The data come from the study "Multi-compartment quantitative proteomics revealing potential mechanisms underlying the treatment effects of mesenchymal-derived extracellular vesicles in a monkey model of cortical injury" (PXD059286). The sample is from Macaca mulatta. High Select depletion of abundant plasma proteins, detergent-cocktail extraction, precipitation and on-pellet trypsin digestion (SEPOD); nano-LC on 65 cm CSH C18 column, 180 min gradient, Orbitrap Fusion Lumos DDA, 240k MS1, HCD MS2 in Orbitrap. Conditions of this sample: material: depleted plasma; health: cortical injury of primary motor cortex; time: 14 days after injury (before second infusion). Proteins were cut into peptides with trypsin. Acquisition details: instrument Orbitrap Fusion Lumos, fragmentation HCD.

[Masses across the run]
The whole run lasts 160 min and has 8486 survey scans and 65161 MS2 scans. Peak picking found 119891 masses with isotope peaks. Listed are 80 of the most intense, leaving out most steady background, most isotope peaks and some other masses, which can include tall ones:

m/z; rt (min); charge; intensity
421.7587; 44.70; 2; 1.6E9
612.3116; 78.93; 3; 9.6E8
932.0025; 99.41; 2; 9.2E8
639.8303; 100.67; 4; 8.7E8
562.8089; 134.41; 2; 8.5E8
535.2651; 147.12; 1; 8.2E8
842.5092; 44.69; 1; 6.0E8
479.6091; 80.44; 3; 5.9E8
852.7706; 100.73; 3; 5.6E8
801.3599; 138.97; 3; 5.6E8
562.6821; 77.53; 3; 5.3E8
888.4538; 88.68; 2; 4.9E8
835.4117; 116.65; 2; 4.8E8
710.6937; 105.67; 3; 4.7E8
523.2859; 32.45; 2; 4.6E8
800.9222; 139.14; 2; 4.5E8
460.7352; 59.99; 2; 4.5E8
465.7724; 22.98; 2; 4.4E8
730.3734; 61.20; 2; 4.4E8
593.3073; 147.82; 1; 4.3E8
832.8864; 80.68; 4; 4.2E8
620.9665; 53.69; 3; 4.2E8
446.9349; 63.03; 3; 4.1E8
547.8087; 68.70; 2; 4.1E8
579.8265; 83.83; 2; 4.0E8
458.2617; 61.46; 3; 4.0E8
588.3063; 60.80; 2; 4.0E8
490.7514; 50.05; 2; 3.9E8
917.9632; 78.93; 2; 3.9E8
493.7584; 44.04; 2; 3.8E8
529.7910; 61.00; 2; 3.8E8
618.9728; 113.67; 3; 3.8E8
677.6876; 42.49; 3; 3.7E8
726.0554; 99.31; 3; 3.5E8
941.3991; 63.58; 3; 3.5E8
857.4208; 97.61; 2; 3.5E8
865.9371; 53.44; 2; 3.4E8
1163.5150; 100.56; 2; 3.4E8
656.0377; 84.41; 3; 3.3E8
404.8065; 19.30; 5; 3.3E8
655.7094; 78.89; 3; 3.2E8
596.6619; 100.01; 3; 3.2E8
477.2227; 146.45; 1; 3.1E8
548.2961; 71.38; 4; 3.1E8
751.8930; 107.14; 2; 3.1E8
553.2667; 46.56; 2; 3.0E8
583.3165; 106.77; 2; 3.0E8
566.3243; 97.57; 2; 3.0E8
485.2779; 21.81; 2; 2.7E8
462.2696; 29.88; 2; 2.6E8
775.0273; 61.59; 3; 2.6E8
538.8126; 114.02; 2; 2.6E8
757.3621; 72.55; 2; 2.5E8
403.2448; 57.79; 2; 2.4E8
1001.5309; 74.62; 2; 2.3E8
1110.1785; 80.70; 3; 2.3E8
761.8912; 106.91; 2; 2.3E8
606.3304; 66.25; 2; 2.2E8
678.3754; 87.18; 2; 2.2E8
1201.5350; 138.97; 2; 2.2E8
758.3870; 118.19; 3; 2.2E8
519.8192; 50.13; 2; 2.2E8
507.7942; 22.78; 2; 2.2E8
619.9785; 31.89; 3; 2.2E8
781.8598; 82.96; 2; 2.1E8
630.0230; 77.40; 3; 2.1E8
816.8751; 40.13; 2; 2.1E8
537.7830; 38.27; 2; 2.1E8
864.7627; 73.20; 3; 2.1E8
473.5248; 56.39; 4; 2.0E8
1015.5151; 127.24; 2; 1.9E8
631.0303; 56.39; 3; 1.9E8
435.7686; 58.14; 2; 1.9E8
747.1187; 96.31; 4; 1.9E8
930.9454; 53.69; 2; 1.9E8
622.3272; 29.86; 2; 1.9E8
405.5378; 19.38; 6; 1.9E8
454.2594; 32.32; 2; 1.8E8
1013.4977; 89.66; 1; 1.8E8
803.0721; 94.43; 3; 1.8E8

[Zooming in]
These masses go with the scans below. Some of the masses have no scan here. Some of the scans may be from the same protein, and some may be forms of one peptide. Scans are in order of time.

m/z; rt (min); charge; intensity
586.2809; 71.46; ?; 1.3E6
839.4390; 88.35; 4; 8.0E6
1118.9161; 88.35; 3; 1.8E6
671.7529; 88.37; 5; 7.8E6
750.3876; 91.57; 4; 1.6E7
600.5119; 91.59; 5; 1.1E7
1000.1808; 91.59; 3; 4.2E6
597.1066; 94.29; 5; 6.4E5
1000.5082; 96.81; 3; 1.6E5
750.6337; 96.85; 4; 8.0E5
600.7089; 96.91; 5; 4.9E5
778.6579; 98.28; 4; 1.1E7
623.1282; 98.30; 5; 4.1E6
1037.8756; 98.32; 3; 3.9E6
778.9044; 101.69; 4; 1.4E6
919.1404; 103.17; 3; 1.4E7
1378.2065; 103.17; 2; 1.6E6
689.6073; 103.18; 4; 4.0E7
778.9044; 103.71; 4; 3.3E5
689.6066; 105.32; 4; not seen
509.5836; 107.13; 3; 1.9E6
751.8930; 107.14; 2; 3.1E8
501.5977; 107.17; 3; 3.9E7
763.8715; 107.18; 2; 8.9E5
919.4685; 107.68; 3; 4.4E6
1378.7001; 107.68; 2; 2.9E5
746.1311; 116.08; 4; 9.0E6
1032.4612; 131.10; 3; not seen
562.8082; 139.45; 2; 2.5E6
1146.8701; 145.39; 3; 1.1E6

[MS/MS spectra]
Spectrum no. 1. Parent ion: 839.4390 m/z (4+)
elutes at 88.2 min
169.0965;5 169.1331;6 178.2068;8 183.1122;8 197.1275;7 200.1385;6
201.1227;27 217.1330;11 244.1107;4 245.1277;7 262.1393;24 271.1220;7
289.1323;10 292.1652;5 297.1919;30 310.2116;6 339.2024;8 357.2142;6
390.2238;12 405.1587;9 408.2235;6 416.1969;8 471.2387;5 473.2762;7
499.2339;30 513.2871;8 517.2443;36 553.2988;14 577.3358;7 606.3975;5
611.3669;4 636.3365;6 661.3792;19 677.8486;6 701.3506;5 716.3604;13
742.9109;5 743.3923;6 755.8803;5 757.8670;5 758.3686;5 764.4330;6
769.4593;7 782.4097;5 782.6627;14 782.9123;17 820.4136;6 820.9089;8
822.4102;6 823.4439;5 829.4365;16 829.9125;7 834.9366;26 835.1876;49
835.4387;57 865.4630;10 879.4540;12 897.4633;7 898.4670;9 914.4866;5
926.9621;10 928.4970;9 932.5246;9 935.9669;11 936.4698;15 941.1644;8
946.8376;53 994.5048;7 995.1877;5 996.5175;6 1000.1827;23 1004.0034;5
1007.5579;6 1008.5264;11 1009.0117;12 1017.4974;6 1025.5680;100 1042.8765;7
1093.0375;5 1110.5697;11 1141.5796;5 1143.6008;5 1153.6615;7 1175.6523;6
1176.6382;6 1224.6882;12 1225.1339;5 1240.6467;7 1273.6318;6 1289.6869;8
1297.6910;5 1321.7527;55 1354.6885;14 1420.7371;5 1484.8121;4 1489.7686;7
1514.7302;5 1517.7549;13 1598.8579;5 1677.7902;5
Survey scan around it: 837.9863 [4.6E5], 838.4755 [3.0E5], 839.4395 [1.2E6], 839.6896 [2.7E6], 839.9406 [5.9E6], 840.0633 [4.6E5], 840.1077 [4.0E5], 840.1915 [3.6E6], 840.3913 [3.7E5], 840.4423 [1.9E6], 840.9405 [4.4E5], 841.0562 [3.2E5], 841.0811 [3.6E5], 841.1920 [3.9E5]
Identified fragments: y2 +DK = 262.1393; y4 +YK = 553.2988; y5 +Y = 716.3604; y8 +PVL = 1025.5680; y8^2 = 513.2871; y9 +K = 1153.6615; y9^2 = 577.3358; y10 +A = 1224.6882; y11 +P = 1321.7527; y11^2 = 661.3792; y12 +Y = 1484.8121; y12^2 = 742.9109; y13 +N = 1598.8579; y17^2 = 1008.5264; y22^2 = 1297.6910; y22^3 = 865.4630; y23^3 +F = 914.4866; y24^3 +P = 946.8376; y25^3 +C(cam) = 1000.1827; y26^3 +K = 1042.8765; y26^4 = 782.4097; b3 +EVK = 357.2142; b4 +C(cam) = 517.2443; b13^2 = 755.8803; b16^2 +FVN = 935.9669; b17^2 +Y = 1017.4974; y8-H2O = 1007.5579; y21-NH3^2 = 1240.6467; b3-H2O = 339.2024; b4-H2O = 499.2339; b9-NH3 = 1110.5697; b14-H2O^2 = 820.4136; b16-H2O^2 = 926.9621; b19-NH3^2 = 1093.0375; a2 = 201.1227; p-H2O^4 = 834.9366; p-NH3^4 = 835.1876; internal-PA = 169.0965; internal-PV-CO = 169.1331; internal-PV = 197.1275; internal-AK = 200.1385; internal-PF-CO = 217.1330; internal-PF = 245.1277; internal-KC(cam) = 289.1323; internal-YK = 292.1652; internal-PAK = 297.1919; internal-PVL = 310.2116; internal-C(cam)PF = 405.1587; internal-PVLY = 473.2762; internal-PAKPVL = 606.3975; internal-PFPLR = 611.3669; internal-PVLYY = 636.3365; internal-PVLYYK = 764.4330; y26^4 iso1 = 782.6627; y26^4 iso2 = 782.9123; b14-H2O^2 iso1 = 820.9089; p-NH3^4 iso1 = 835.4387; b16^2 iso1 = 936.4698
Peptide: EVKC(cam)PFPLRPDNGFVNYPAKPVLYYKDK
Confidence in the match: firm, 99%
Close rivals: nothing close
Protein: Beta-2-glycoprotein 1 (EGK_08894, G7NJA8)

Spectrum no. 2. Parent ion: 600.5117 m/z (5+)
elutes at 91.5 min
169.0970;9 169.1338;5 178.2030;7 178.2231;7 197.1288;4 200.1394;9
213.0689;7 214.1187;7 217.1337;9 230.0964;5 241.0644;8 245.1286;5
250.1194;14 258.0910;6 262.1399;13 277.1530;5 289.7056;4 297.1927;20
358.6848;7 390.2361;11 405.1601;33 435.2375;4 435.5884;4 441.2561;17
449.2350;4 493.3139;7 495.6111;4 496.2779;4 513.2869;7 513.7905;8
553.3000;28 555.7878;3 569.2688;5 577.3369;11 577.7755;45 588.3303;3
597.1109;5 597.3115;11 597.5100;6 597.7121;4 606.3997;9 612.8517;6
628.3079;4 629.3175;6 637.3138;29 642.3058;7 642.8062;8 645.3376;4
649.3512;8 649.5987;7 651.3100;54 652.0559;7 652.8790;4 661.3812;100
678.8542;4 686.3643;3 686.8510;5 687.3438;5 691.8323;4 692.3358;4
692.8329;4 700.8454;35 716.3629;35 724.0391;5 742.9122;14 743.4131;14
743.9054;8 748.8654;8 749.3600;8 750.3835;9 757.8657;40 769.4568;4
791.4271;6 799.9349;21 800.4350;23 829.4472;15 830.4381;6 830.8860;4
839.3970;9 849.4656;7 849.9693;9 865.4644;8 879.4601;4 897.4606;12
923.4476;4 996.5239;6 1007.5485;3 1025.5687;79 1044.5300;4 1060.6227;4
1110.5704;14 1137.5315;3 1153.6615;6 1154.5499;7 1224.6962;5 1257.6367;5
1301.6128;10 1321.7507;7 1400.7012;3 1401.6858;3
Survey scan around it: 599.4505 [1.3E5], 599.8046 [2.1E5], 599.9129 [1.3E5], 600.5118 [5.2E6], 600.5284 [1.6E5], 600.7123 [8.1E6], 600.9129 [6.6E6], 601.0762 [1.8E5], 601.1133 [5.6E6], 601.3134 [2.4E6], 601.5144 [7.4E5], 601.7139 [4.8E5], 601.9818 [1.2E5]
Compared with scan 1, this peptide measures about 356.20 Da lighter. Recurring here: that scan's y8^2, y9, y9^2, y10, y11, y11^2, y12^2 and y22^3. Moved by the same mass, divided by the ion's charge: scan 1's b13^2 to 577.7755 (b10^2 here), b16^2 to 757.8657 (b13^2 here), b17^2 to 839.3970 (b14^2 here).
Identified fragments: y2 +DK = 262.1399; y3 +K = 390.2361; y4 +Y = 553.3000; y4^2 = 277.1530; y5 +Y = 716.3629; y5^2 = 358.6848; y6 +L = 829.4472; y8 +PV = 1025.5687; y8^2 = 513.2869; y9 +K = 1153.6615; y9^2 = 577.3369; y10 +A = 1224.6962; y10^2 = 612.8517; y11 +P = 1321.7507; y11^2 = 661.3812; y11^3 = 441.2561; y12^2 +Y = 742.9122; y12^3 = 495.6111; y13^2 +N = 799.9349; y14^2 +V = 849.4656; y22^3 = 865.4644; b2 +C(cam)P = 258.0910; b3 +F = 405.1601; b10 = 1154.5499; b10^2 = 577.7755; b11 +F = 1301.6128; b11^2 = 651.3100; b12^2 +V = 700.8454; b13^2 +N = 757.8657; b14^2 +Y = 839.3970; b16^2 +PA = 923.4476; b19^3 +KPV = 724.0391; y13-NH3^2 = 791.4271; b11-H2O^2 = 642.3058; b12-H2O^2 = 691.8323; b12-NH3^2 = 692.3358; b13-H2O^2 = 748.8654; b14-NH3^2 = 830.8860; a2 = 230.0964; p-NH3^5 = 597.1109; internal-PA = 169.0970; internal-PV-CO = 169.1338; internal-PV = 197.1288; internal-AK = 200.1394; internal-VN = 214.1187; internal-PF-CO = 217.1337; internal-PF = 245.1286; internal-PAK = 297.1927; internal-PAKPV = 493.3139; internal-PAKPVL = 606.3997; y8^2 iso1 = 513.7905; p-NH3^5 iso1 = 597.3115; p-NH3^5 iso2 = 597.5100; p-NH3^5 iso3 = 597.7121; b11-H2O^2 iso1 = 642.8062; b12-NH3^2 iso1 = 692.8329; y12^2 iso1 = 743.4131; y13^2 iso1 = 800.4350; y14^2 iso1 = 849.9693
Peptide: C(cam)PFPLRPDNGFVNYPAKPVLYYKDK
Confidence in the match: firm, 99%
Close rivals: nothing close
Protein: Beta-2-glycoprotein 1 (EGK_08894, G7NJA8)

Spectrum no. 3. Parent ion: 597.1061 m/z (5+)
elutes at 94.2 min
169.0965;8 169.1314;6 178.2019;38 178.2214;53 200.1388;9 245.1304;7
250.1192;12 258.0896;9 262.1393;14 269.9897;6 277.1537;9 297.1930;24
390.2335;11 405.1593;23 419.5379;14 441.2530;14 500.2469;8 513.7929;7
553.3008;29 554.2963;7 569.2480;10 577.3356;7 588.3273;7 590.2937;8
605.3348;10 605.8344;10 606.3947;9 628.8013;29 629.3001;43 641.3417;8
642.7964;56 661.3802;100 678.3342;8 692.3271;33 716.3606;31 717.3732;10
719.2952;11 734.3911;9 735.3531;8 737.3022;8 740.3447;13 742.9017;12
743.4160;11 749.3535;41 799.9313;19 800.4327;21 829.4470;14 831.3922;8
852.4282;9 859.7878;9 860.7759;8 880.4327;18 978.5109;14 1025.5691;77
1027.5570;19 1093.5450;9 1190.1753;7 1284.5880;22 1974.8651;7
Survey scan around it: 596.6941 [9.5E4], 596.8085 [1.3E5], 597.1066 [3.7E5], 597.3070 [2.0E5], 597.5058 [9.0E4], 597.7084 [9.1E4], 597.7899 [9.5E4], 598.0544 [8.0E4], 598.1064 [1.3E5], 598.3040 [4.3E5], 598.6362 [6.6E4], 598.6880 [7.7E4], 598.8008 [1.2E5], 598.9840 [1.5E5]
Against scan 2, this peptide measures about 17.03 Da lighter. The peaks in common include that scan's y5, y6, y8, y9^2, y11^2, y11^3, y12^2 and y13^2. Moved by the same mass, divided by the ion's charge: that scan's b11 to 1284.5880, b11^2 to 642.7964, b12^2 to 692.3271, b13^2 to 749.3535, y22^3 to 859.7878.
Identified fragments: y2 +DK = 262.1393; y3 +K = 390.2335; y4 +Y = 553.3008; y4^2 = 277.1537; y5 +Y = 716.3606; y6 +L = 829.4470; y8 +PV = 1025.5691; y9^2 +K = 577.3356; y11^2 +PA = 661.3802; y11^3 = 441.2530; y12^2 +Y = 742.9017; y13^2 +N = 799.9313; y22^3 = 859.7878; b2 +C(cam)P = 258.0896; b3 +F = 405.1593; b11 = 1284.5880; b11^2 = 642.7964; b12^2 +V = 692.3271; b13^2 +N = 749.3535; y12-NH3^2 = 734.3911; b13-H2O^2 = 740.3447; internal-PA = 169.0965; internal-AK = 200.1388; internal-PF = 245.1304; internal-PAK = 297.1930; internal-PAKPVL = 606.3947; y13^2 iso1 = 800.4327
Peptide: C(cam)PFPLRPDN(-nh3)GFVNYPAKPVLYYKDK
Confidence in the match: fair, 65%
Close rivals: nothing close
Protein: Beta-2-glycoprotein 1 (EGK_08894, G7NJA8), if the peptide is right

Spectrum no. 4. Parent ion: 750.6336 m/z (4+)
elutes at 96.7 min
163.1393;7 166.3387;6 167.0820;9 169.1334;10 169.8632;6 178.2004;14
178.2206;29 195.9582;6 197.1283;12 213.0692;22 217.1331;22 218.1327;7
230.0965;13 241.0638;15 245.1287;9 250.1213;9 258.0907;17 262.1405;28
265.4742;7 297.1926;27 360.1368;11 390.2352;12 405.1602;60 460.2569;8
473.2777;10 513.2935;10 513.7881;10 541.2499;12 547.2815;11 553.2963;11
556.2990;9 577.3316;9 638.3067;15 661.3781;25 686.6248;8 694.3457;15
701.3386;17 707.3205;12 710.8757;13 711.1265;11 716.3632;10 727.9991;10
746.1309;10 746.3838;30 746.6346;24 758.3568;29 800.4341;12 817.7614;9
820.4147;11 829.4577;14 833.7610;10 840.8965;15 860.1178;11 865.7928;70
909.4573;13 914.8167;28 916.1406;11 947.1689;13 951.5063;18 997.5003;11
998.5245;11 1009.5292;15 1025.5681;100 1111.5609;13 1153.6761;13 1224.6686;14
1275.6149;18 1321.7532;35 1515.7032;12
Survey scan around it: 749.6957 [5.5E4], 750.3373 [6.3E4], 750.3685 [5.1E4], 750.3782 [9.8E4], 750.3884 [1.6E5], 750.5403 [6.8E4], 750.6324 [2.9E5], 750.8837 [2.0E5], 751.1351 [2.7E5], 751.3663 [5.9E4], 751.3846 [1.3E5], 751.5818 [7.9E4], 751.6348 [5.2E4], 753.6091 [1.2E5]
Against scan 2, the neutral mass is about 0.98 Da heavier. The peaks in common include that scan's y4, y5, y8, y8^2, y9, y9^2, y11 and y11^2. Shifted by that mass, divided by the ion's charge: scan 2's b12^2 to 701.3386, b13^2 to 758.3568, y22^3 to 865.7928.
Identified fragments: y2 +DK = 262.1405; y3 +K = 390.2352; y4 +Y = 553.2963; y5 +Y = 716.3632; y8 +PVL = 1025.5681; y8^2 = 513.2935; y9 +K = 1153.6761; y9^2 = 577.3316; y11 +PA = 1321.7532; y11^2 = 661.3781; y16^2 = 951.5063; y22^3 = 865.7928; y23^3 +F = 914.8167; y24^3 +P = 947.1689; b2 +C(cam)P = 258.0907; b3 +F = 405.1602; b12^2 = 701.3386; b13 +N = 1515.7032; b13^2 = 758.3568; b9-NH3^2 = 541.2499; a2 = 230.0965; p-H2O^4 = 746.1309; p-NH3^4 = 746.3838; internal-PV-CO = 169.1334; internal-PV = 197.1283; internal-PF-CO = 217.1331; internal-PF = 245.1287; internal-PAK = 297.1926; internal-YPAK = 460.2569; internal-PVLY = 473.2777; p-NH3^4 iso1 = 746.6346
Peptide: C(cam)PFPLRPDN(deam)GFVNYPAKPVLYYKDK
Confidence in the match: good, 85%
Close rivals: nothing close
Protein: Beta-2-glycoprotein 1 (EGK_08894, G7NJA8)

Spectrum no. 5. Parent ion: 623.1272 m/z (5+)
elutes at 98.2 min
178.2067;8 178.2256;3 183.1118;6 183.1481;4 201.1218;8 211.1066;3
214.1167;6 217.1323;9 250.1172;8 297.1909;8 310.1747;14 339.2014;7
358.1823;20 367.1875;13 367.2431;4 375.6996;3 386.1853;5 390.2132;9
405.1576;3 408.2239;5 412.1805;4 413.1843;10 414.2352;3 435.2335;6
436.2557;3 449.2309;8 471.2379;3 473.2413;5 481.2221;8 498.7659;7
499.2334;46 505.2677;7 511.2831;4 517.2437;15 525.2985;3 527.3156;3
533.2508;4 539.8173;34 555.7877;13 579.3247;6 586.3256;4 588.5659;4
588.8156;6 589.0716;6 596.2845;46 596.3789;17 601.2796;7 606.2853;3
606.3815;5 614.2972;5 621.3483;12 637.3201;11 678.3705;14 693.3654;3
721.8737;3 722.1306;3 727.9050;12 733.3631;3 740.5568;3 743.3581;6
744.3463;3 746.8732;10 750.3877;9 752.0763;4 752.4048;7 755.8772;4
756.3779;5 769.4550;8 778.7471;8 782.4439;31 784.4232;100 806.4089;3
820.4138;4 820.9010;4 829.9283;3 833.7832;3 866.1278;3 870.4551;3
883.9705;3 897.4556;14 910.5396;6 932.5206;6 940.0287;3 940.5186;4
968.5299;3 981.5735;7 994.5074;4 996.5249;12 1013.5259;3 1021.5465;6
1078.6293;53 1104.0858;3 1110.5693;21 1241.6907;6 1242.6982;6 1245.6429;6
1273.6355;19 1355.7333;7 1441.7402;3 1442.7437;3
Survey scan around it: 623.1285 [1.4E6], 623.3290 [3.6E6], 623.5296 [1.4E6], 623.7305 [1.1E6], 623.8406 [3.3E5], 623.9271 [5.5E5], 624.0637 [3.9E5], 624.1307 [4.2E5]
Relative to scan 1, this peptide measures about 243.13 Da lighter. Recurring here: that scan's b4 and b13^2. Shifted by that mass: scan 1's y4 to 310.1747 (y2 here), y5 to 473.2413 (y3 here), y8 to 782.4439 (y6 here), y9 to 910.5396 (y7 here), y10 to 981.5735 (y8 here).
Identified fragments: y2 +YK = 310.1747; y3 +Y = 473.2413; y4 +L = 586.3256; y6 +PV = 782.4439; y7 +K = 910.5396; y8 +A = 981.5735; y9 +P = 1078.6293; y9^2 = 539.8173; y10 +Y = 1241.6907; y10^2 = 621.3483; y11 +N = 1355.7333; y11^2 = 678.3705; y12^2 +V = 727.9050; y19^3 = 752.0763; y20^3 +P = 784.4232; b4 = 517.2437; b5 +P = 614.2972; b13^2 = 755.8772; b2-H2O = 211.1066; b3-H2O = 339.2014; b4-H2O = 499.2334; b4-H2O^2 = 250.1172; b5-H2O = 596.2845; b6-H2O = 743.3581; b9-NH3 = 1110.5693; b9-NH3^2 = 555.7877; b13-H2O^2 = 746.8732; b14-NH3^2 = 820.9010; a2 = 201.1218; internal-VN = 214.1167; internal-PAK = 297.1909; internal-PLR = 367.2431; internal-KC(cam)P = 386.1853; internal-C(cam)PF = 405.1576; internal-KC(cam)PF = 533.2508; internal-PLRPD = 579.3247; internal-PLRPDN = 693.3654; y19^3 iso1 = 752.4048; b13^2 iso1 = 756.3779; y10 iso1 = 1242.6982
Peptide: EVKC(cam)PFPLRPDNGFVNYPAKPVLYYK
Confidence in the match: firm, 99%
Close rivals: nothing close
Protein: Beta-2-glycoprotein 1 (EGK_08894, G7NJA8)

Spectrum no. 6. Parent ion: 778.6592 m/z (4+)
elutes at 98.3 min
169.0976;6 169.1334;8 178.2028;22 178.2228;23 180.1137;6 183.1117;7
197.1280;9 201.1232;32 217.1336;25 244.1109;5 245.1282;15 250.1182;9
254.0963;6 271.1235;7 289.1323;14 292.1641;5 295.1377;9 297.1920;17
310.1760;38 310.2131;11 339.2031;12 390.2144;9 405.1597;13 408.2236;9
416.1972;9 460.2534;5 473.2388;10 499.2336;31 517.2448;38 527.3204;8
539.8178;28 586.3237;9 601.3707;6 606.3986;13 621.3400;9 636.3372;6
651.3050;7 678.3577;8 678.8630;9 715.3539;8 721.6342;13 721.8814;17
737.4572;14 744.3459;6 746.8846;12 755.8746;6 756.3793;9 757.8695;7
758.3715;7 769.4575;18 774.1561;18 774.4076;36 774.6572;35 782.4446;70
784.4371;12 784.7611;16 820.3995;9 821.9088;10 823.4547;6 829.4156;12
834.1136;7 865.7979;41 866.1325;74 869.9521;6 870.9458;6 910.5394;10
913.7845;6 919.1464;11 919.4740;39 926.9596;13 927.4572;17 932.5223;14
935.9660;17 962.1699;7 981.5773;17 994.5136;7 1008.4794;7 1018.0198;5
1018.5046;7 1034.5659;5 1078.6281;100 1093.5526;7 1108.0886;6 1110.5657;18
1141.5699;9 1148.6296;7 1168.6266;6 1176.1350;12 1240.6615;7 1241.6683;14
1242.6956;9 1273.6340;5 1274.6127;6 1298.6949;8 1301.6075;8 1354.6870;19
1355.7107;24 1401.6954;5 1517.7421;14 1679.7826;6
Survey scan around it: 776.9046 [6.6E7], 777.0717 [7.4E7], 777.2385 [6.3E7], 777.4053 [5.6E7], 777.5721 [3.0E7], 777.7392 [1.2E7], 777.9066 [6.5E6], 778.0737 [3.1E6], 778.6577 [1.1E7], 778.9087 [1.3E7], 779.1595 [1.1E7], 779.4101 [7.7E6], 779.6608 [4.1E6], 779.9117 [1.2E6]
The same neutral mass as scan 5, in a different charge state and at about the same time. The peaks in common include scan 5's y2, y3, y4, y6, y7, y8, y9 and y9^2.
Identified fragments: y2 +YK = 310.1760; y3 +Y = 473.2388; y4 +L = 586.3237; y6 +PV = 782.4446; y7 +K = 910.5394; y8 +A = 981.5773; y9 +P = 1078.6281; y9^2 = 539.8178; y20^2 = 1176.1350; y22^3 +PF = 865.7979; y23^3 +C(cam) = 919.1464; y24^4 +K = 721.6342; b4 = 517.2448; b13^2 = 755.8746; b14^2 +F = 829.4156; b16^2 +VN = 935.9660; y2-H2O = 292.1641; y21-H2O^2 = 1240.6615; b3-H2O = 339.2031; b4-H2O = 499.2336; b4-H2O^2 = 250.1182; b6-NH3 = 744.3459; b9-NH3 = 1110.5657; b14-H2O^2 = 820.3995; b16-H2O^2 = 926.9596; b16-NH3^2 = 927.4572; a2 = 201.1232; p-H2O^4 = 774.1561; p-NH3^4 = 774.4076; internal-PA = 169.0976; internal-PV-CO = 169.1334; internal-PV = 197.1280; internal-PF-CO = 217.1336; internal-PF = 245.1282; internal-KC(cam) = 289.1323; internal-PAK = 297.1920; internal-PVL = 310.2131; internal-C(cam)PF = 405.1597; internal-YPAK = 460.2534; internal-PAKPVL = 606.3986; internal-PVLYY = 636.3372; y24^4 iso1 = 721.8814; b13^2 iso1 = 756.3793; p-NH3^4 iso1 = 774.6572; y22^3 iso1 = 866.1325
Peptide: EVKC(cam)PFPLRPDNGFVNYPAKPVLYYK
Confidence in the match: firm, 99%
Close rivals: nothing close
Protein: Beta-2-glycoprotein 1 (EGK_08894, G7NJA8)

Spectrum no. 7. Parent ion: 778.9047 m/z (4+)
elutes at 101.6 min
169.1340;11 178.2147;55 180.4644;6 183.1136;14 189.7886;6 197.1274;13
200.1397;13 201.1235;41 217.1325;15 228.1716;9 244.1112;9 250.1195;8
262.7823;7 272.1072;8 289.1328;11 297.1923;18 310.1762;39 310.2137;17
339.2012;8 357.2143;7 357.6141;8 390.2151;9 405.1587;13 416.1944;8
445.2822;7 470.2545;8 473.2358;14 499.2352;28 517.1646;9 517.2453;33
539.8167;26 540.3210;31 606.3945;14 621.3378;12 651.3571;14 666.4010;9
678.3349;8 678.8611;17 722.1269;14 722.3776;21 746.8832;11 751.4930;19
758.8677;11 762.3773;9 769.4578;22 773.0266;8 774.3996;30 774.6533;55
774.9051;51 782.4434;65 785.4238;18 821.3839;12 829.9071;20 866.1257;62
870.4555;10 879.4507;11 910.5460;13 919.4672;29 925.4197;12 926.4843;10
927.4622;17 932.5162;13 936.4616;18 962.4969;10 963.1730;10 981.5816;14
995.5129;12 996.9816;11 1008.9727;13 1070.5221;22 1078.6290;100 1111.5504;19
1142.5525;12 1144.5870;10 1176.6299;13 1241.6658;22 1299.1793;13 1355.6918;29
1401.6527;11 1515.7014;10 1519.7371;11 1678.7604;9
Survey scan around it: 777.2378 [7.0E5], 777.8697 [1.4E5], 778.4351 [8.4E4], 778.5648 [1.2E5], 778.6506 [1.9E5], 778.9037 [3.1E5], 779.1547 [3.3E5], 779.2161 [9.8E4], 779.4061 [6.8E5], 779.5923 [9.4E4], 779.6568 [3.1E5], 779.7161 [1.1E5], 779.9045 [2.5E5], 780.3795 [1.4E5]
Relative to scan 6, this peptide measures about 0.98 Da heavier. The peaks in common include that scan's b4, y2, y3, y6, y7, y8, y9 and y9^2. Shifted by that mass, divided by the ion's charge: that scan's b14^2 to 829.9071, b16^2 to 936.4616, y20^2 to 1176.6299, y22^3 to 866.1257, y23^3 to 919.4672.
Identified fragments: y2 +YK = 310.1762; y3 +Y = 473.2358; y6 +PVL = 782.4434; y7 +K = 910.5460; y8 +A = 981.5816; y9 +P = 1078.6290; y9^2 = 539.8167; y20^2 = 1176.6299; y22^3 +PF = 866.1257; y23^3 +C(cam) = 919.4672; b3 +EVK = 357.2143; b4 +C(cam) = 517.2453; b14^2 = 829.9071; b15^2 +V = 879.4507; b16^2 +N = 936.4616; y21-NH3^2 = 1241.6658; b3-H2O = 339.2012; b4-H2O = 499.2352; b4-H2O^2 = 250.1195; b14-NH3^2 = 821.3839; b16-H2O^2 = 927.4622; b17-H2O^2 = 1008.9727; a2 = 201.1235; p-H2O^4 = 774.3996; p-NH3^4 = 774.6533; internal-PV-CO = 169.1340; internal-PV = 197.1274; internal-AK = 200.1397; internal-VK = 228.1716; internal-KC(cam) = 289.1328; internal-PAK = 297.1923; internal-PVL = 310.2137; internal-C(cam)PF = 405.1587; internal-PAKPVL = 606.3945; y9^2 iso1 = 540.3210; p-NH3^4 iso1 = 774.9051
Peptide: EVKC(cam)PFPLRPDN(deam)GFVNYPAKPVLYYK
Confidence in the match: fair, 75%
Close rivals: nothing close
Protein: Beta-2-glycoprotein 1 (EGK_08894, G7NJA8), if the peptide is right

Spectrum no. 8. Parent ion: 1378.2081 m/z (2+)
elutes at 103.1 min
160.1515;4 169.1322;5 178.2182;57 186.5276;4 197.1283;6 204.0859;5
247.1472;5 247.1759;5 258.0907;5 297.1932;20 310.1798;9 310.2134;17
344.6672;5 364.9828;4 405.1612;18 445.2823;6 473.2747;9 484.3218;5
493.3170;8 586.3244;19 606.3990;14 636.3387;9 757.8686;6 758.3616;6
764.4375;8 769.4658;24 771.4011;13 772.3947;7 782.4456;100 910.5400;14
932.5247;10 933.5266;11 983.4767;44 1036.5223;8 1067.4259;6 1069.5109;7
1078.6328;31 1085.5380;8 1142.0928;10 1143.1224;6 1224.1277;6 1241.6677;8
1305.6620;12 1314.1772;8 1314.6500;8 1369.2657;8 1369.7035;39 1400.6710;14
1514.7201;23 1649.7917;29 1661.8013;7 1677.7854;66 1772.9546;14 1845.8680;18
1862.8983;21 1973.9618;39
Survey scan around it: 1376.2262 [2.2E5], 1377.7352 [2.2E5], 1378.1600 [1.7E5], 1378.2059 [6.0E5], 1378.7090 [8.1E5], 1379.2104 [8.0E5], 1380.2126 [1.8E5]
Compared with scan 2, this peptide measures about 243.12 Da lighter. Recurring here: scan 2's b2, b3 and b13^2. Shifted by that mass: scan 2's y4 to 310.1798 (y2 here), y6 to 586.3244 (y4 here), y8 to 782.4456 (y6 here), y9 to 910.5400 (y7 here), y11 to 1078.6328 (y9 here).
Identified fragments: y2 +YK = 310.1798; y4 +LY = 586.3244; y6 +PV = 782.4456; y7 +K = 910.5400; y9 +PA = 1078.6328; y15 = 1772.9546; b2 +C(cam)P = 258.0907; b3 +F = 405.1612; b6 +PLR = 771.4011; b8 +PD = 983.4767; b12 = 1400.6710; b13 +N = 1514.7201; b13^2 = 757.8686; b14 +Y = 1677.7854; b16 +PA = 1845.8680; b17 +K = 1973.9618; b19^2 +PV = 1085.5380; b20^2 +L = 1142.0928; a14 = 1649.7917; p-NH3^2 = 1369.7035; internal-PV-CO = 169.1322; internal-PV = 197.1283; internal-PAK = 297.1932; internal-PVL = 310.2134; internal-PVLY = 473.2747; internal-PAKPV = 493.3170; internal-PAKPVL = 606.3990; internal-PVLYY = 636.3387
Peptide: C(cam)PFPLRPDNGFVNYPAKPVLYYK
Confidence in the match: firm, 99%
Close rivals: nothing close
Protein: Beta-2-glycoprotein 1 (EGK_08894, G7NJA8)

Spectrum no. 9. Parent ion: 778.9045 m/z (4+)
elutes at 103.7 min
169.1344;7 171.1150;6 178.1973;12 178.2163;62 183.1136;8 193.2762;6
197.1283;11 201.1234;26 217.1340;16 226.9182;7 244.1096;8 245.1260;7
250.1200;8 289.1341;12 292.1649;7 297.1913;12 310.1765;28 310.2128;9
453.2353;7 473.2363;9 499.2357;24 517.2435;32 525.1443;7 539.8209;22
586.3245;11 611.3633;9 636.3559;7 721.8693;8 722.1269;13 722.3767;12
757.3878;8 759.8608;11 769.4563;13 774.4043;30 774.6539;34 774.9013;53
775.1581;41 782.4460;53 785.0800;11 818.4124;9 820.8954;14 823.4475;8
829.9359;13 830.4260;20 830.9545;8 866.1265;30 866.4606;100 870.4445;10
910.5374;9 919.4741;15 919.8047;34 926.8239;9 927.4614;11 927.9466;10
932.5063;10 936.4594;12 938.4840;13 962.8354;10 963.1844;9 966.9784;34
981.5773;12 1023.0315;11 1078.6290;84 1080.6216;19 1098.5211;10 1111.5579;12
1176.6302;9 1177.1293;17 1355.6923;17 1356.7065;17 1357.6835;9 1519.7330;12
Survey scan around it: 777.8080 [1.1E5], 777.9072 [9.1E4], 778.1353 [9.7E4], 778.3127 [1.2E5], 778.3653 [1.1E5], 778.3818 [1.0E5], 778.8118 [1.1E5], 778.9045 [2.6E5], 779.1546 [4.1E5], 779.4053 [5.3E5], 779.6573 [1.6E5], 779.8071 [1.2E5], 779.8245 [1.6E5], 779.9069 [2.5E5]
Identified fragments: y2 +YK = 310.1765; y3 +Y = 473.2363; y4 +L = 586.3245; y6 +PV = 782.4460; y7 +K = 910.5374; y8 +A = 981.5773; y9 +P = 1078.6290; y9^2 = 539.8209; y20^2 = 1176.6302; y22^3 +PF = 866.1265; y23^3 +C(cam) = 919.4741; b4 = 517.2435; b16^2 = 936.4594; y2-H2O = 292.1649; b4-H2O = 499.2357; b4-H2O^2 = 250.1200; b14-H2O^2 = 820.8954; b16-H2O^2 = 927.4614; b16-NH3^2 = 927.9466; a2 = 201.1234; p-H2O^4 = 774.4043; p-NH3^4 = 774.6539; internal-PAK = 297.1913; internal-PVL = 310.2128; internal-PFPLR = 611.3633; p-NH3^4 iso1 = 774.9013; p-NH3^4 iso2 = 775.1581; y23^3 iso1 = 919.8047; y20^2 iso1 = 1177.1293
Peptide: EVKC(cam)PFPLRPDN(deam)GFVNYPAKPVLYYK
Confidence in the match: tentative, 45%
Close rivals: EVKC(cam)PFPLRPDNGFVN(deam)YPAKPVLYYK, tentative, 45%
Protein: Beta-2-glycoprotein 1 (EGK_08894, G7NJA8)

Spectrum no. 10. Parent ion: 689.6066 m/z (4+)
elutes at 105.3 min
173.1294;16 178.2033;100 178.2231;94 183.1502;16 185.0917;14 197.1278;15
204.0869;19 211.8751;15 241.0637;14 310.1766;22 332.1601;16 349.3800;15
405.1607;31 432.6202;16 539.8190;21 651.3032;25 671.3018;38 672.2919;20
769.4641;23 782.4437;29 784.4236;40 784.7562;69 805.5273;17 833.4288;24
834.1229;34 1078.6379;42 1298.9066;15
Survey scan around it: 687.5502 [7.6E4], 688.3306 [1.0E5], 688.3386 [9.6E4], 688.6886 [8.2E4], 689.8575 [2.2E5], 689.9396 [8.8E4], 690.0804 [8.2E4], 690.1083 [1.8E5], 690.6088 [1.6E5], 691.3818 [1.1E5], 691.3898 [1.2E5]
Same neutral mass as scan 8, in a different charge state, but 2 min later. Recurring here: that scan's b3, y2, y6 and y9.
Identified fragments: y2 +YK = 310.1766; y6 = 782.4437; y9 +PAK = 1078.6379; y9^2 = 539.8190; y20^3 = 784.4236; b3 +C(cam)PF = 405.1607; b11^2 = 651.3032; internal-YPA = 332.1601; y20^3 iso1 = 784.7562
Peptide: C(cam)PFPLRPDNGFVNYPAKPVLYYK
Confidence in the match: tentative, 60%
Close rivals: nothing close
Protein: Beta-2-glycoprotein 1 (EGK_08894, G7NJA8), if the peptide is right

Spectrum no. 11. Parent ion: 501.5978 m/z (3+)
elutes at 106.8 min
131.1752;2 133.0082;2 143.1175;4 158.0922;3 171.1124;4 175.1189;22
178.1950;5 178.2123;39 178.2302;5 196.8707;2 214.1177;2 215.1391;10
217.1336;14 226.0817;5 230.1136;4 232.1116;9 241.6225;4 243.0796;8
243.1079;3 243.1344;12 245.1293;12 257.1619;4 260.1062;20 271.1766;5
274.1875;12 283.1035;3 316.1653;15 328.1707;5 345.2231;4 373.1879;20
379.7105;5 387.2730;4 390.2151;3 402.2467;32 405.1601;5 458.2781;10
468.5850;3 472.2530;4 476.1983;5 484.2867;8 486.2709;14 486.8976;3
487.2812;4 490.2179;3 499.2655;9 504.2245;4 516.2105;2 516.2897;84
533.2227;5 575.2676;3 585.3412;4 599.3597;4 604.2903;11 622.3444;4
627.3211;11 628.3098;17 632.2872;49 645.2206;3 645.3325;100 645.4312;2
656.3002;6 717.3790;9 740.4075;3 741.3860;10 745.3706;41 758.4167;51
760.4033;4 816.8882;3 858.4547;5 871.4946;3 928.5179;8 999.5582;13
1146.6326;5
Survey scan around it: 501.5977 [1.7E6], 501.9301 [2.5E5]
Identified fragments: y1 +R = 175.1189; y2 +V = 274.1875; y3 +A = 345.2231; y4 +G = 402.2467; y5 +N = 516.2897; y6 +E = 645.3325; y7 +L = 758.4167; y7^2 = 379.7105; y8 +I = 871.4946; y9 +G = 928.5179; y10 +A = 999.5582; y11 +F = 1146.6326; y12^2 +P = 622.3444; b2 +VC(cam) = 260.1062; b4 +PF = 504.2245; b5 +A = 575.2676; b6 +G = 632.2872; b7 +I = 745.3706; b8 +L = 858.4547; y1-NH3 = 158.0922; y2-NH3 = 257.1619; y5-NH3 = 499.2655; y6-H2O = 627.3211; y6-NH3 = 628.3098; y7-H2O = 740.4075; y7-NH3 = 741.3860; a2 = 232.1116; a6 = 604.2903; a7 = 717.3790; internal-GI-CO = 143.1175; internal-GI = 171.1124; internal-LE-CO = 215.1391; internal-PF-CO = 217.1336; internal-NGA = 243.1079; internal-LE = 243.1344; internal-PF = 245.1293; internal-PFA = 316.1653; internal-PFAG = 373.1879; internal-C(cam)PF = 405.1601; internal-C(cam)PFA = 476.1983; internal-PFAGI = 486.2709; internal-PFAGIL = 599.3597
Peptide: VC(cam)PFAGILENGAVR
Confidence in the match: firm, 99%
Close rivals: nothing close
Protein: Beta-2-glycoprotein 1 (EGK_08894, G7NJA8)

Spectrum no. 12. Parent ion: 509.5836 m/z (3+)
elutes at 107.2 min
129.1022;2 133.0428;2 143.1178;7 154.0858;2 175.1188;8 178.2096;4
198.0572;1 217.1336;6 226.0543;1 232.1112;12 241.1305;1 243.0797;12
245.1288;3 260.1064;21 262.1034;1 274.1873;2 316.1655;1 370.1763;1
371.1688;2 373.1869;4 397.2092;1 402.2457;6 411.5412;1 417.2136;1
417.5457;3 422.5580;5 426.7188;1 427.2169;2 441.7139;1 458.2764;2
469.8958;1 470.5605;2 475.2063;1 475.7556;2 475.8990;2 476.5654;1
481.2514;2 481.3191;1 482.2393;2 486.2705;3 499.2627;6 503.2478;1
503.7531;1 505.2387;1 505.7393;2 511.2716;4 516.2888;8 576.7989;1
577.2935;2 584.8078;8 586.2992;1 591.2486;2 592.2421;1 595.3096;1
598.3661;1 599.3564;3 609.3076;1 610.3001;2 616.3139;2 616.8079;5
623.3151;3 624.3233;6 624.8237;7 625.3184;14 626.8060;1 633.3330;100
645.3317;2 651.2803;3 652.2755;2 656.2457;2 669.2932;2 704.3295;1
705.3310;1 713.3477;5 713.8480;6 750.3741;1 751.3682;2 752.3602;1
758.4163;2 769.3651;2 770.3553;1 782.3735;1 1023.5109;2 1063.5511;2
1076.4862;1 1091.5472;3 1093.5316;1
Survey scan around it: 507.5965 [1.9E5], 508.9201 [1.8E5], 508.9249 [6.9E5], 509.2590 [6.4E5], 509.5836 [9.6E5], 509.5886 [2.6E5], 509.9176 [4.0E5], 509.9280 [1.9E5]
Against scan 11, the neutral mass is about 23.96 Da heavier. The peaks in common include scan 11's b2, y1, y2, y4 and y5. Shifted by that mass: that scan's y6 to 669.2932, y7 to 782.3735, y10 to 1023.5109.
Identified fragments: y1 +R = 175.1188; y2 +V = 274.1873; y4 +GA = 402.2457; y5 +N = 516.2888; y6 +E(al) = 669.2932; y7 +L = 782.3735; y10 +AGI = 1023.5109; b2 +VC(cam) = 260.1064; y5-NH3 = 499.2627; y6-H2O = 651.2803; y10-NH3^2 = 503.7531; y12-H2O^2 = 625.3184; y13-H2O^2 = 705.3310; a2 = 232.1112; internal-PFA = 316.1655; internal-PFAG = 373.1869; internal-PFAGI = 486.2705; internal-PFAGIL = 599.3564; imm C(cam) = 133.0428
Peptide: VC(cam)PFAGILENGAVR with an aluminium ion in place of three protons (+23.958 Da) (unlocalised)
Confidence in the match: good, 90%
Close rivals: nothing close
Protein: Beta-2-glycoprotein 1 (EGK_08894, G7NJA8)

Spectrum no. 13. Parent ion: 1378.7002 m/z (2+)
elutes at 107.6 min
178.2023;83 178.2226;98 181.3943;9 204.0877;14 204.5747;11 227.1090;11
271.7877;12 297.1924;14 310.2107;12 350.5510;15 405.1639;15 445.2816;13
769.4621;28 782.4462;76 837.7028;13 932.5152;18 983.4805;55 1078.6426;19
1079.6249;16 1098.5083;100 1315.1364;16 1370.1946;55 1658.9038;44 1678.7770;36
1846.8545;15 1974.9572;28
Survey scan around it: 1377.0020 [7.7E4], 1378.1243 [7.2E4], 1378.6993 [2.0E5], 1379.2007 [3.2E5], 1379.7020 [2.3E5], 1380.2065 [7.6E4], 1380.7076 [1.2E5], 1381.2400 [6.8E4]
Against scan 8, the neutral mass is about 0.98 Da heavier. Recurring here: that scan's b3, b8, y6 and y9. Moved by the same mass: scan 8's b14 to 1678.7770, b16 to 1846.8545, b17 to 1974.9572.
Identified fragments: y6 = 782.4462; y9 +PAK = 1078.6426; y14 = 1658.9038; b3 +C(cam)PF = 405.1639; b8 = 983.4805; b9 +N(deam) = 1098.5083; b14 = 1678.7770; b16 +PA = 1846.8545; b17 +K = 1974.9572; p-NH3^2 = 1370.1946; internal-PAK = 297.1924
Peptide: C(cam)PFPLRPDN(deam)GFVNYPAKPVLYYK
Confidence in the match: good, 90%
Close rivals: nothing close
Protein: Beta-2-glycoprotein 1 (EGK_08894, G7NJA8)

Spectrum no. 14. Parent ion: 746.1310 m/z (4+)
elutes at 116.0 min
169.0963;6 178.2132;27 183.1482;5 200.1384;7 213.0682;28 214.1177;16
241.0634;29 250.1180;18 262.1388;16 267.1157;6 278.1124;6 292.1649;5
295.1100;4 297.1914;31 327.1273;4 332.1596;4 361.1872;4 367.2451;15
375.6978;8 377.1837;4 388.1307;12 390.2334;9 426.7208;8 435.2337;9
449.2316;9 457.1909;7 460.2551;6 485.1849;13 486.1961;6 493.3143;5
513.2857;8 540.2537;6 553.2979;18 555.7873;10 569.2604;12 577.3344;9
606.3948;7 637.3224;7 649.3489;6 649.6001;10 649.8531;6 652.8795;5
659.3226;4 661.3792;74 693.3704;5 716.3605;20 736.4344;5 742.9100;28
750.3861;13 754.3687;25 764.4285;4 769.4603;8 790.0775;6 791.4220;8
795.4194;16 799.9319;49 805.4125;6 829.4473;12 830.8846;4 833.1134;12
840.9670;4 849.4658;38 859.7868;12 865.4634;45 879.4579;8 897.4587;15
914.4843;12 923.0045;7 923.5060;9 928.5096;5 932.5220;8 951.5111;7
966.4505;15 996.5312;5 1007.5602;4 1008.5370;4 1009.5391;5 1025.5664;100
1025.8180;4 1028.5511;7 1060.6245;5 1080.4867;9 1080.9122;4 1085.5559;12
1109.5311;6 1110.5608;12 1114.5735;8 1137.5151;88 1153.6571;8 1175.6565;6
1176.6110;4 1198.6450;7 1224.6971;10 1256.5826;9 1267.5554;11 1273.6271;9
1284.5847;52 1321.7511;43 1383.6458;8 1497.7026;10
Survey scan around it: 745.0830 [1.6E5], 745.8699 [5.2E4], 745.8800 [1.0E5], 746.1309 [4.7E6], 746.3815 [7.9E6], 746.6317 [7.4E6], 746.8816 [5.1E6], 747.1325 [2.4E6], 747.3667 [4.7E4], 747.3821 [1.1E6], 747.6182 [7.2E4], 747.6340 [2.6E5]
Against scan 2, this peptide measures about 17.03 Da lighter. The peaks in common include that scan's y9^2, y10, y11, y11^2, y12^2, y13^2, y14^2 and y22^3. Shifted by that mass, divided by the ion's charge: scan 2's b2 to 241.0634, b3 to 388.1307, b10 to 1137.5151, b10^2 to 569.2604, b11 to 1284.5847.
Identified fragments: y2 +DK = 262.1388; y3 +K = 390.2334; y4 +Y = 553.2979; y5 +Y = 716.3605; y6 +L = 829.4473; y7 +V = 928.5096; y8 +P = 1025.5664; y8^2 = 513.2857; y9 +K = 1153.6571; y9^2 = 577.3344; y10 +A = 1224.6971; y11 +P = 1321.7511; y11^2 = 661.3792; y12^2 +Y = 742.9100; y13^2 +N = 799.9319; y14^2 +V = 849.4658; y15^2 +F = 923.0045; y16^2 +G = 951.5111; y17^2 +N = 1008.5370; y19^2 +PD = 1114.5735; y20^3 +R = 795.4194; y21^3 +L = 833.1134; y22^3 +P = 865.4634; y22^4 = 649.3489; y23^3 +F = 914.4843; b2 +C(pyrocam)P = 241.0634; b3 +F = 388.1307; b4 +P = 485.1849; b6 +LR = 754.3687; b8 +PD = 966.4505; b9 +N = 1080.4867; b10 +G = 1137.5151; b10^2 = 569.2604; b11 +F = 1284.5847; b12 +V = 1383.6458; b13 +N = 1497.7026; b14^2 +Y = 830.8846; y8-H2O = 1007.5602; y13-NH3^2 = 791.4220; b11-NH3 = 1267.5554; a2 = 213.0682; a4 = 457.1909; a11 = 1256.5826; internal-PA = 169.0963; internal-AK = 200.1384; internal-VN = 214.1177; internal-NY-CO = 250.1180; internal-NY = 278.1124; internal-YK = 292.1649; internal-PAK = 297.1914; internal-PDN = 327.1273; internal-YPA = 332.1596; internal-FVN = 361.1872; internal-PLR = 367.2451; internal-VNY = 377.1837; internal-YPAK = 460.2551; internal-PAKPV = 493.3143; internal-PAKPVL = 606.3948; internal-PLRPDN = 693.3704; internal-PVLYYK = 764.4285; y22^4 iso1 = 649.6001; y22^4 iso2 = 649.8531; y15^2 iso1 = 923.5060
Peptide: C(pyrocam)PFPLRPDNGFVNYPAKPVLYYKDK
Confidence in the match: fair, 75%
Close rivals: nothing close
Protein: Beta-2-glycoprotein 1 (EGK_08894, G7NJA8), if the peptide is right

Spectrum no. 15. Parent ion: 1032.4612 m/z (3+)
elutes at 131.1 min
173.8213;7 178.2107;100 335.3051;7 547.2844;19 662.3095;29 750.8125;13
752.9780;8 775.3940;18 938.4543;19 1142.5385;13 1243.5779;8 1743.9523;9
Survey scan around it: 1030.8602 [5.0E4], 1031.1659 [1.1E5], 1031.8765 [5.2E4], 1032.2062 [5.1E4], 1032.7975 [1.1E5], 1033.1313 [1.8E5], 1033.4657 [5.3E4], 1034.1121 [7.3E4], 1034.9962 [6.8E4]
Identified fragments: y6 = 547.2844; y7 +N(deam) = 662.3095; y8 +L = 775.3940; y9 +Y = 938.4543; y11 +GF = 1142.5385; y12 +T = 1243.5779; y14-NH3^2 = 750.8125
Peptide: YTTFEYPNTINFSC(cam)NTGFYLN(deam)GANSAK
Confidence in the match: tentative, 60%
Close rivals: nothing close
Protein: Beta-2-glycoprotein 1 (EGK_08894, G7NJA8), if the peptide is right

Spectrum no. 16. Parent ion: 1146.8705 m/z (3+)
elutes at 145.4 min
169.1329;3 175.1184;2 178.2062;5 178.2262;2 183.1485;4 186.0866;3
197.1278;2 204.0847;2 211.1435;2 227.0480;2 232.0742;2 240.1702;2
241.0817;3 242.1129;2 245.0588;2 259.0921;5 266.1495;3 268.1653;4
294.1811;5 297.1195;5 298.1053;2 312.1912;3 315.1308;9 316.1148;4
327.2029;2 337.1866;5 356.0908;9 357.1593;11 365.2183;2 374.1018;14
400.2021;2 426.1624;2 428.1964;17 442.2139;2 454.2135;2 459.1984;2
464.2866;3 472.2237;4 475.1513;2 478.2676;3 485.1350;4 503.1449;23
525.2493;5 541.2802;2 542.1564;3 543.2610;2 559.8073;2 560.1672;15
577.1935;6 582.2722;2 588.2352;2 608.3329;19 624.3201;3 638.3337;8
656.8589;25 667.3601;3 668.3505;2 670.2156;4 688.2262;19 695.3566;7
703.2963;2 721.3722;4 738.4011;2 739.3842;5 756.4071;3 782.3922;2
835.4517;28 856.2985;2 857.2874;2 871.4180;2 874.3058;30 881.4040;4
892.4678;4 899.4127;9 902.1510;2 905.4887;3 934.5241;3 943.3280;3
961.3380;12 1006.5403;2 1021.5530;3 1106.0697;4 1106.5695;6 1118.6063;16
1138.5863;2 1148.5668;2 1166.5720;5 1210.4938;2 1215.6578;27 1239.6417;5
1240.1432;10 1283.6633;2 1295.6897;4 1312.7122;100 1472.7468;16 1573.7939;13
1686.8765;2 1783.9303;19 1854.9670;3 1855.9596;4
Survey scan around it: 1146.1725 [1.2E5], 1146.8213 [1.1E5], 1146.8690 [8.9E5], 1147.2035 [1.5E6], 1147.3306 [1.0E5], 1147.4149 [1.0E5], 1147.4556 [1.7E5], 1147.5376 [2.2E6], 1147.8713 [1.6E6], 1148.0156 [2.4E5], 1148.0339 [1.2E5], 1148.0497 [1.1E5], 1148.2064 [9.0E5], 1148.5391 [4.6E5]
Identified fragments: y1 +R = 175.1184; y6 = 738.4011; y7 +P = 835.4517; y8 +V = 934.5241; y9 +S = 1021.5530; y10 +P = 1118.6063; y10^2 = 559.8073; y11 +P = 1215.6578; y11^2 = 608.3329; y12 +P = 1312.7122; y12^2 = 656.8589; y13 +C(cam) = 1472.7468; y14 +T = 1573.7939; y15 +I = 1686.8765; y16 +P = 1783.9303; y16^2 = 892.4678; y17 +A = 1854.9670; y20^2 +PVC(cam) = 1106.0697; y23^2 +PGI = 1239.6417; b2 +C(pyrocam)T = 245.0588; b3 +E = 374.1018; b4 +E = 503.1449; b5 +G = 560.1672; b6 +Q = 688.2262; b7 +W = 874.3058; b8 +S = 961.3380; y6-NH3 = 721.3722; y12-NH3 = 1295.6897; b2-H2O = 227.0480; b3-H2O = 356.0908; b4-H2O = 485.1350; b5-H2O = 542.1564; b6-H2O = 670.2156; b7-H2O = 856.2985; b7-NH3 = 857.2874; b8-H2O = 943.3280; b11-H2O = 1210.4938; a4 = 475.1513; internal-PV-CO = 169.1329; internal-IP-CO = 183.1485; internal-GQ = 186.0866; internal-PV = 197.1278; internal-IP = 211.1435; internal-C(cam)A = 232.0742; internal-EE-H2O = 241.0817; internal-SPG = 242.1129; internal-EE = 259.0921; internal-PGI = 268.1653; internal-PIT-H2O = 294.1811; internal-EGQ-H2O = 297.1195; internal-EEG-H2O = 298.1053; internal-PIT = 312.1912; internal-EGQ = 315.1308; internal-EEG = 316.1148; internal-PVC(cam) = 357.1593; internal-PGIP = 365.2183; internal-WSPG = 428.1964; internal-C(cam)API = 442.2139; internal-GQWS = 459.1984; internal-PGIPV = 464.2866; internal-PITC(cam) = 472.2237; internal-PPPSV = 478.2676; internal-PVC(cam)AP = 525.2493; internal-PGIPVC(cam) = 624.3201; internal-PVC(cam)API = 638.3337; y20^2 iso1 = 1106.5695; y23^2 iso1 = 1240.1432; y17 iso1 = 1855.9596
Peptide: C(pyrocam)TEEGQWSPGIPVC(cam)APITC(cam)PPPSVPMFATLR
Confidence in the match: fair, 75%
Close rivals: nothing close
Protein: Beta-2-glycoprotein 1 (EGK_08894, G7NJA8), if the peptide is right

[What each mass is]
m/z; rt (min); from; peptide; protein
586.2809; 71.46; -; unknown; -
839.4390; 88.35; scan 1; EVKC(cam)PFPLRPDNGFVNYPAKPVLYYKDK; Beta-2-glycoprotein 1 (G7NJA8)
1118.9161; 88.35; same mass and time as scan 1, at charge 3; EVKC(cam)PFPLRPDNGFVNYPAKPVLYYKDK; Beta-2-glycoprotein 1 (G7NJA8)
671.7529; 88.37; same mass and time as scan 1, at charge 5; EVKC(cam)PFPLRPDNGFVNYPAKPVLYYKDK; Beta-2-glycoprotein 1 (G7NJA8)
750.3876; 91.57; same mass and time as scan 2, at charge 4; C(cam)PFPLRPDNGFVNYPAKPVLYYKDK; Beta-2-glycoprotein 1 (G7NJA8)
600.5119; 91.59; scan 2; C(cam)PFPLRPDNGFVNYPAKPVLYYKDK; Beta-2-glycoprotein 1 (G7NJA8)
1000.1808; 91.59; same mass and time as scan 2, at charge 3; C(cam)PFPLRPDNGFVNYPAKPVLYYKDK; Beta-2-glycoprotein 1 (G7NJA8)
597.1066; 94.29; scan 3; C(cam)PFPLRPDN(-nh3)GFVNYPAKPVLYYKDK (uncertain); Beta-2-glycoprotein 1 (G7NJA8), if the peptide is right
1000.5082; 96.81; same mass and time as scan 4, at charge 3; C(cam)PFPLRPDN(deam)GFVNYPAKPVLYYKDK; Beta-2-glycoprotein 1 (G7NJA8)
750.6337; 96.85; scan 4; C(cam)PFPLRPDN(deam)GFVNYPAKPVLYYKDK; Beta-2-glycoprotein 1 (G7NJA8)
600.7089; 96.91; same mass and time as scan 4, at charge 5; C(cam)PFPLRPDN(deam)GFVNYPAKPVLYYKDK; Beta-2-glycoprotein 1 (G7NJA8)
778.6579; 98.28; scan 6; EVKC(cam)PFPLRPDNGFVNYPAKPVLYYK; Beta-2-glycoprotein 1 (G7NJA8)
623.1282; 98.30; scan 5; EVKC(cam)PFPLRPDNGFVNYPAKPVLYYK; Beta-2-glycoprotein 1 (G7NJA8)
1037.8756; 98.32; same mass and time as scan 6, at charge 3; EVKC(cam)PFPLRPDNGFVNYPAKPVLYYK; Beta-2-glycoprotein 1 (G7NJA8)
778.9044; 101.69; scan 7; EVKC(cam)PFPLRPDN(deam)GFVNYPAKPVLYYK (uncertain); Beta-2-glycoprotein 1 (G7NJA8), if the peptide is right
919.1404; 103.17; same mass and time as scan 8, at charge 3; C(cam)PFPLRPDNGFVNYPAKPVLYYK; Beta-2-glycoprotein 1 (G7NJA8)
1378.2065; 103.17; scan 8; C(cam)PFPLRPDNGFVNYPAKPVLYYK; Beta-2-glycoprotein 1 (G7NJA8)
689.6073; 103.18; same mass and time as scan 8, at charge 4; C(cam)PFPLRPDNGFVNYPAKPVLYYK; Beta-2-glycoprotein 1 (G7NJA8)
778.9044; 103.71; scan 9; EVKC(cam)PFPLRPDN(deam)GFVNYPAKPVLYYK (site uncertain); Beta-2-glycoprotein 1 (G7NJA8)
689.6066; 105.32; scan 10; C(cam)PFPLRPDNGFVNYPAKPVLYYK (uncertain); Beta-2-glycoprotein 1 (G7NJA8), if the peptide is right
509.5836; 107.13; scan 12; VC(cam)PFAGILENGAVR with an aluminium ion in place of three protons (+23.958 Da) (unlocalised); Beta-2-glycoprotein 1 (G7NJA8)
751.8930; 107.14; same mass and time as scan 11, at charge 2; VC(cam)PFAGILENGAVR; Beta-2-glycoprotein 1 (G7NJA8)
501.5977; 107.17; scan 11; VC(cam)PFAGILENGAVR; Beta-2-glycoprotein 1 (G7NJA8)
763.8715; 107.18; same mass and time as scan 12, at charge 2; VC(cam)PFAGILENGAVR plus an aluminium ion in place of three protons (+23.958 Da), site not determined; Beta-2-glycoprotein 1 (G7NJA8)
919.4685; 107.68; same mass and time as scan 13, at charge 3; C(cam)PFPLRPDN(deam)GFVNYPAKPVLYYK; Beta-2-glycoprotein 1 (G7NJA8)
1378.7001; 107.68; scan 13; C(cam)PFPLRPDN(deam)GFVNYPAKPVLYYK; Beta-2-glycoprotein 1 (G7NJA8)
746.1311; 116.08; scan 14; C(pyrocam)PFPLRPDNGFVNYPAKPVLYYKDK (uncertain); Beta-2-glycoprotein 1 (G7NJA8), if the peptide is right
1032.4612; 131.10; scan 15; YTTFEYPNTINFSC(cam)NTGFYLN(deam)GANSAK (uncertain); Beta-2-glycoprotein 1 (G7NJA8), if the peptide is right
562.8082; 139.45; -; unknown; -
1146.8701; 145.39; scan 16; C(pyrocam)TEEGQWSPGIPVC(cam)APITC(cam)PPPSVPMFATLR (uncertain); Beta-2-glycoprotein 1 (G7NJA8), if the peptide is right

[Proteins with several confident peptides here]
- Scans 1, 2, 4, 5, 6, 8, 9, 11, 12 and 13: 5 peptides of Beta-2-glycoprotein 1 (EGK_08894, G7NJA8). These scans cover residues 83-96 and 202-229 of its 345 residues. Scans 3, 7, 10, 14, 15 and 16 may belong here too.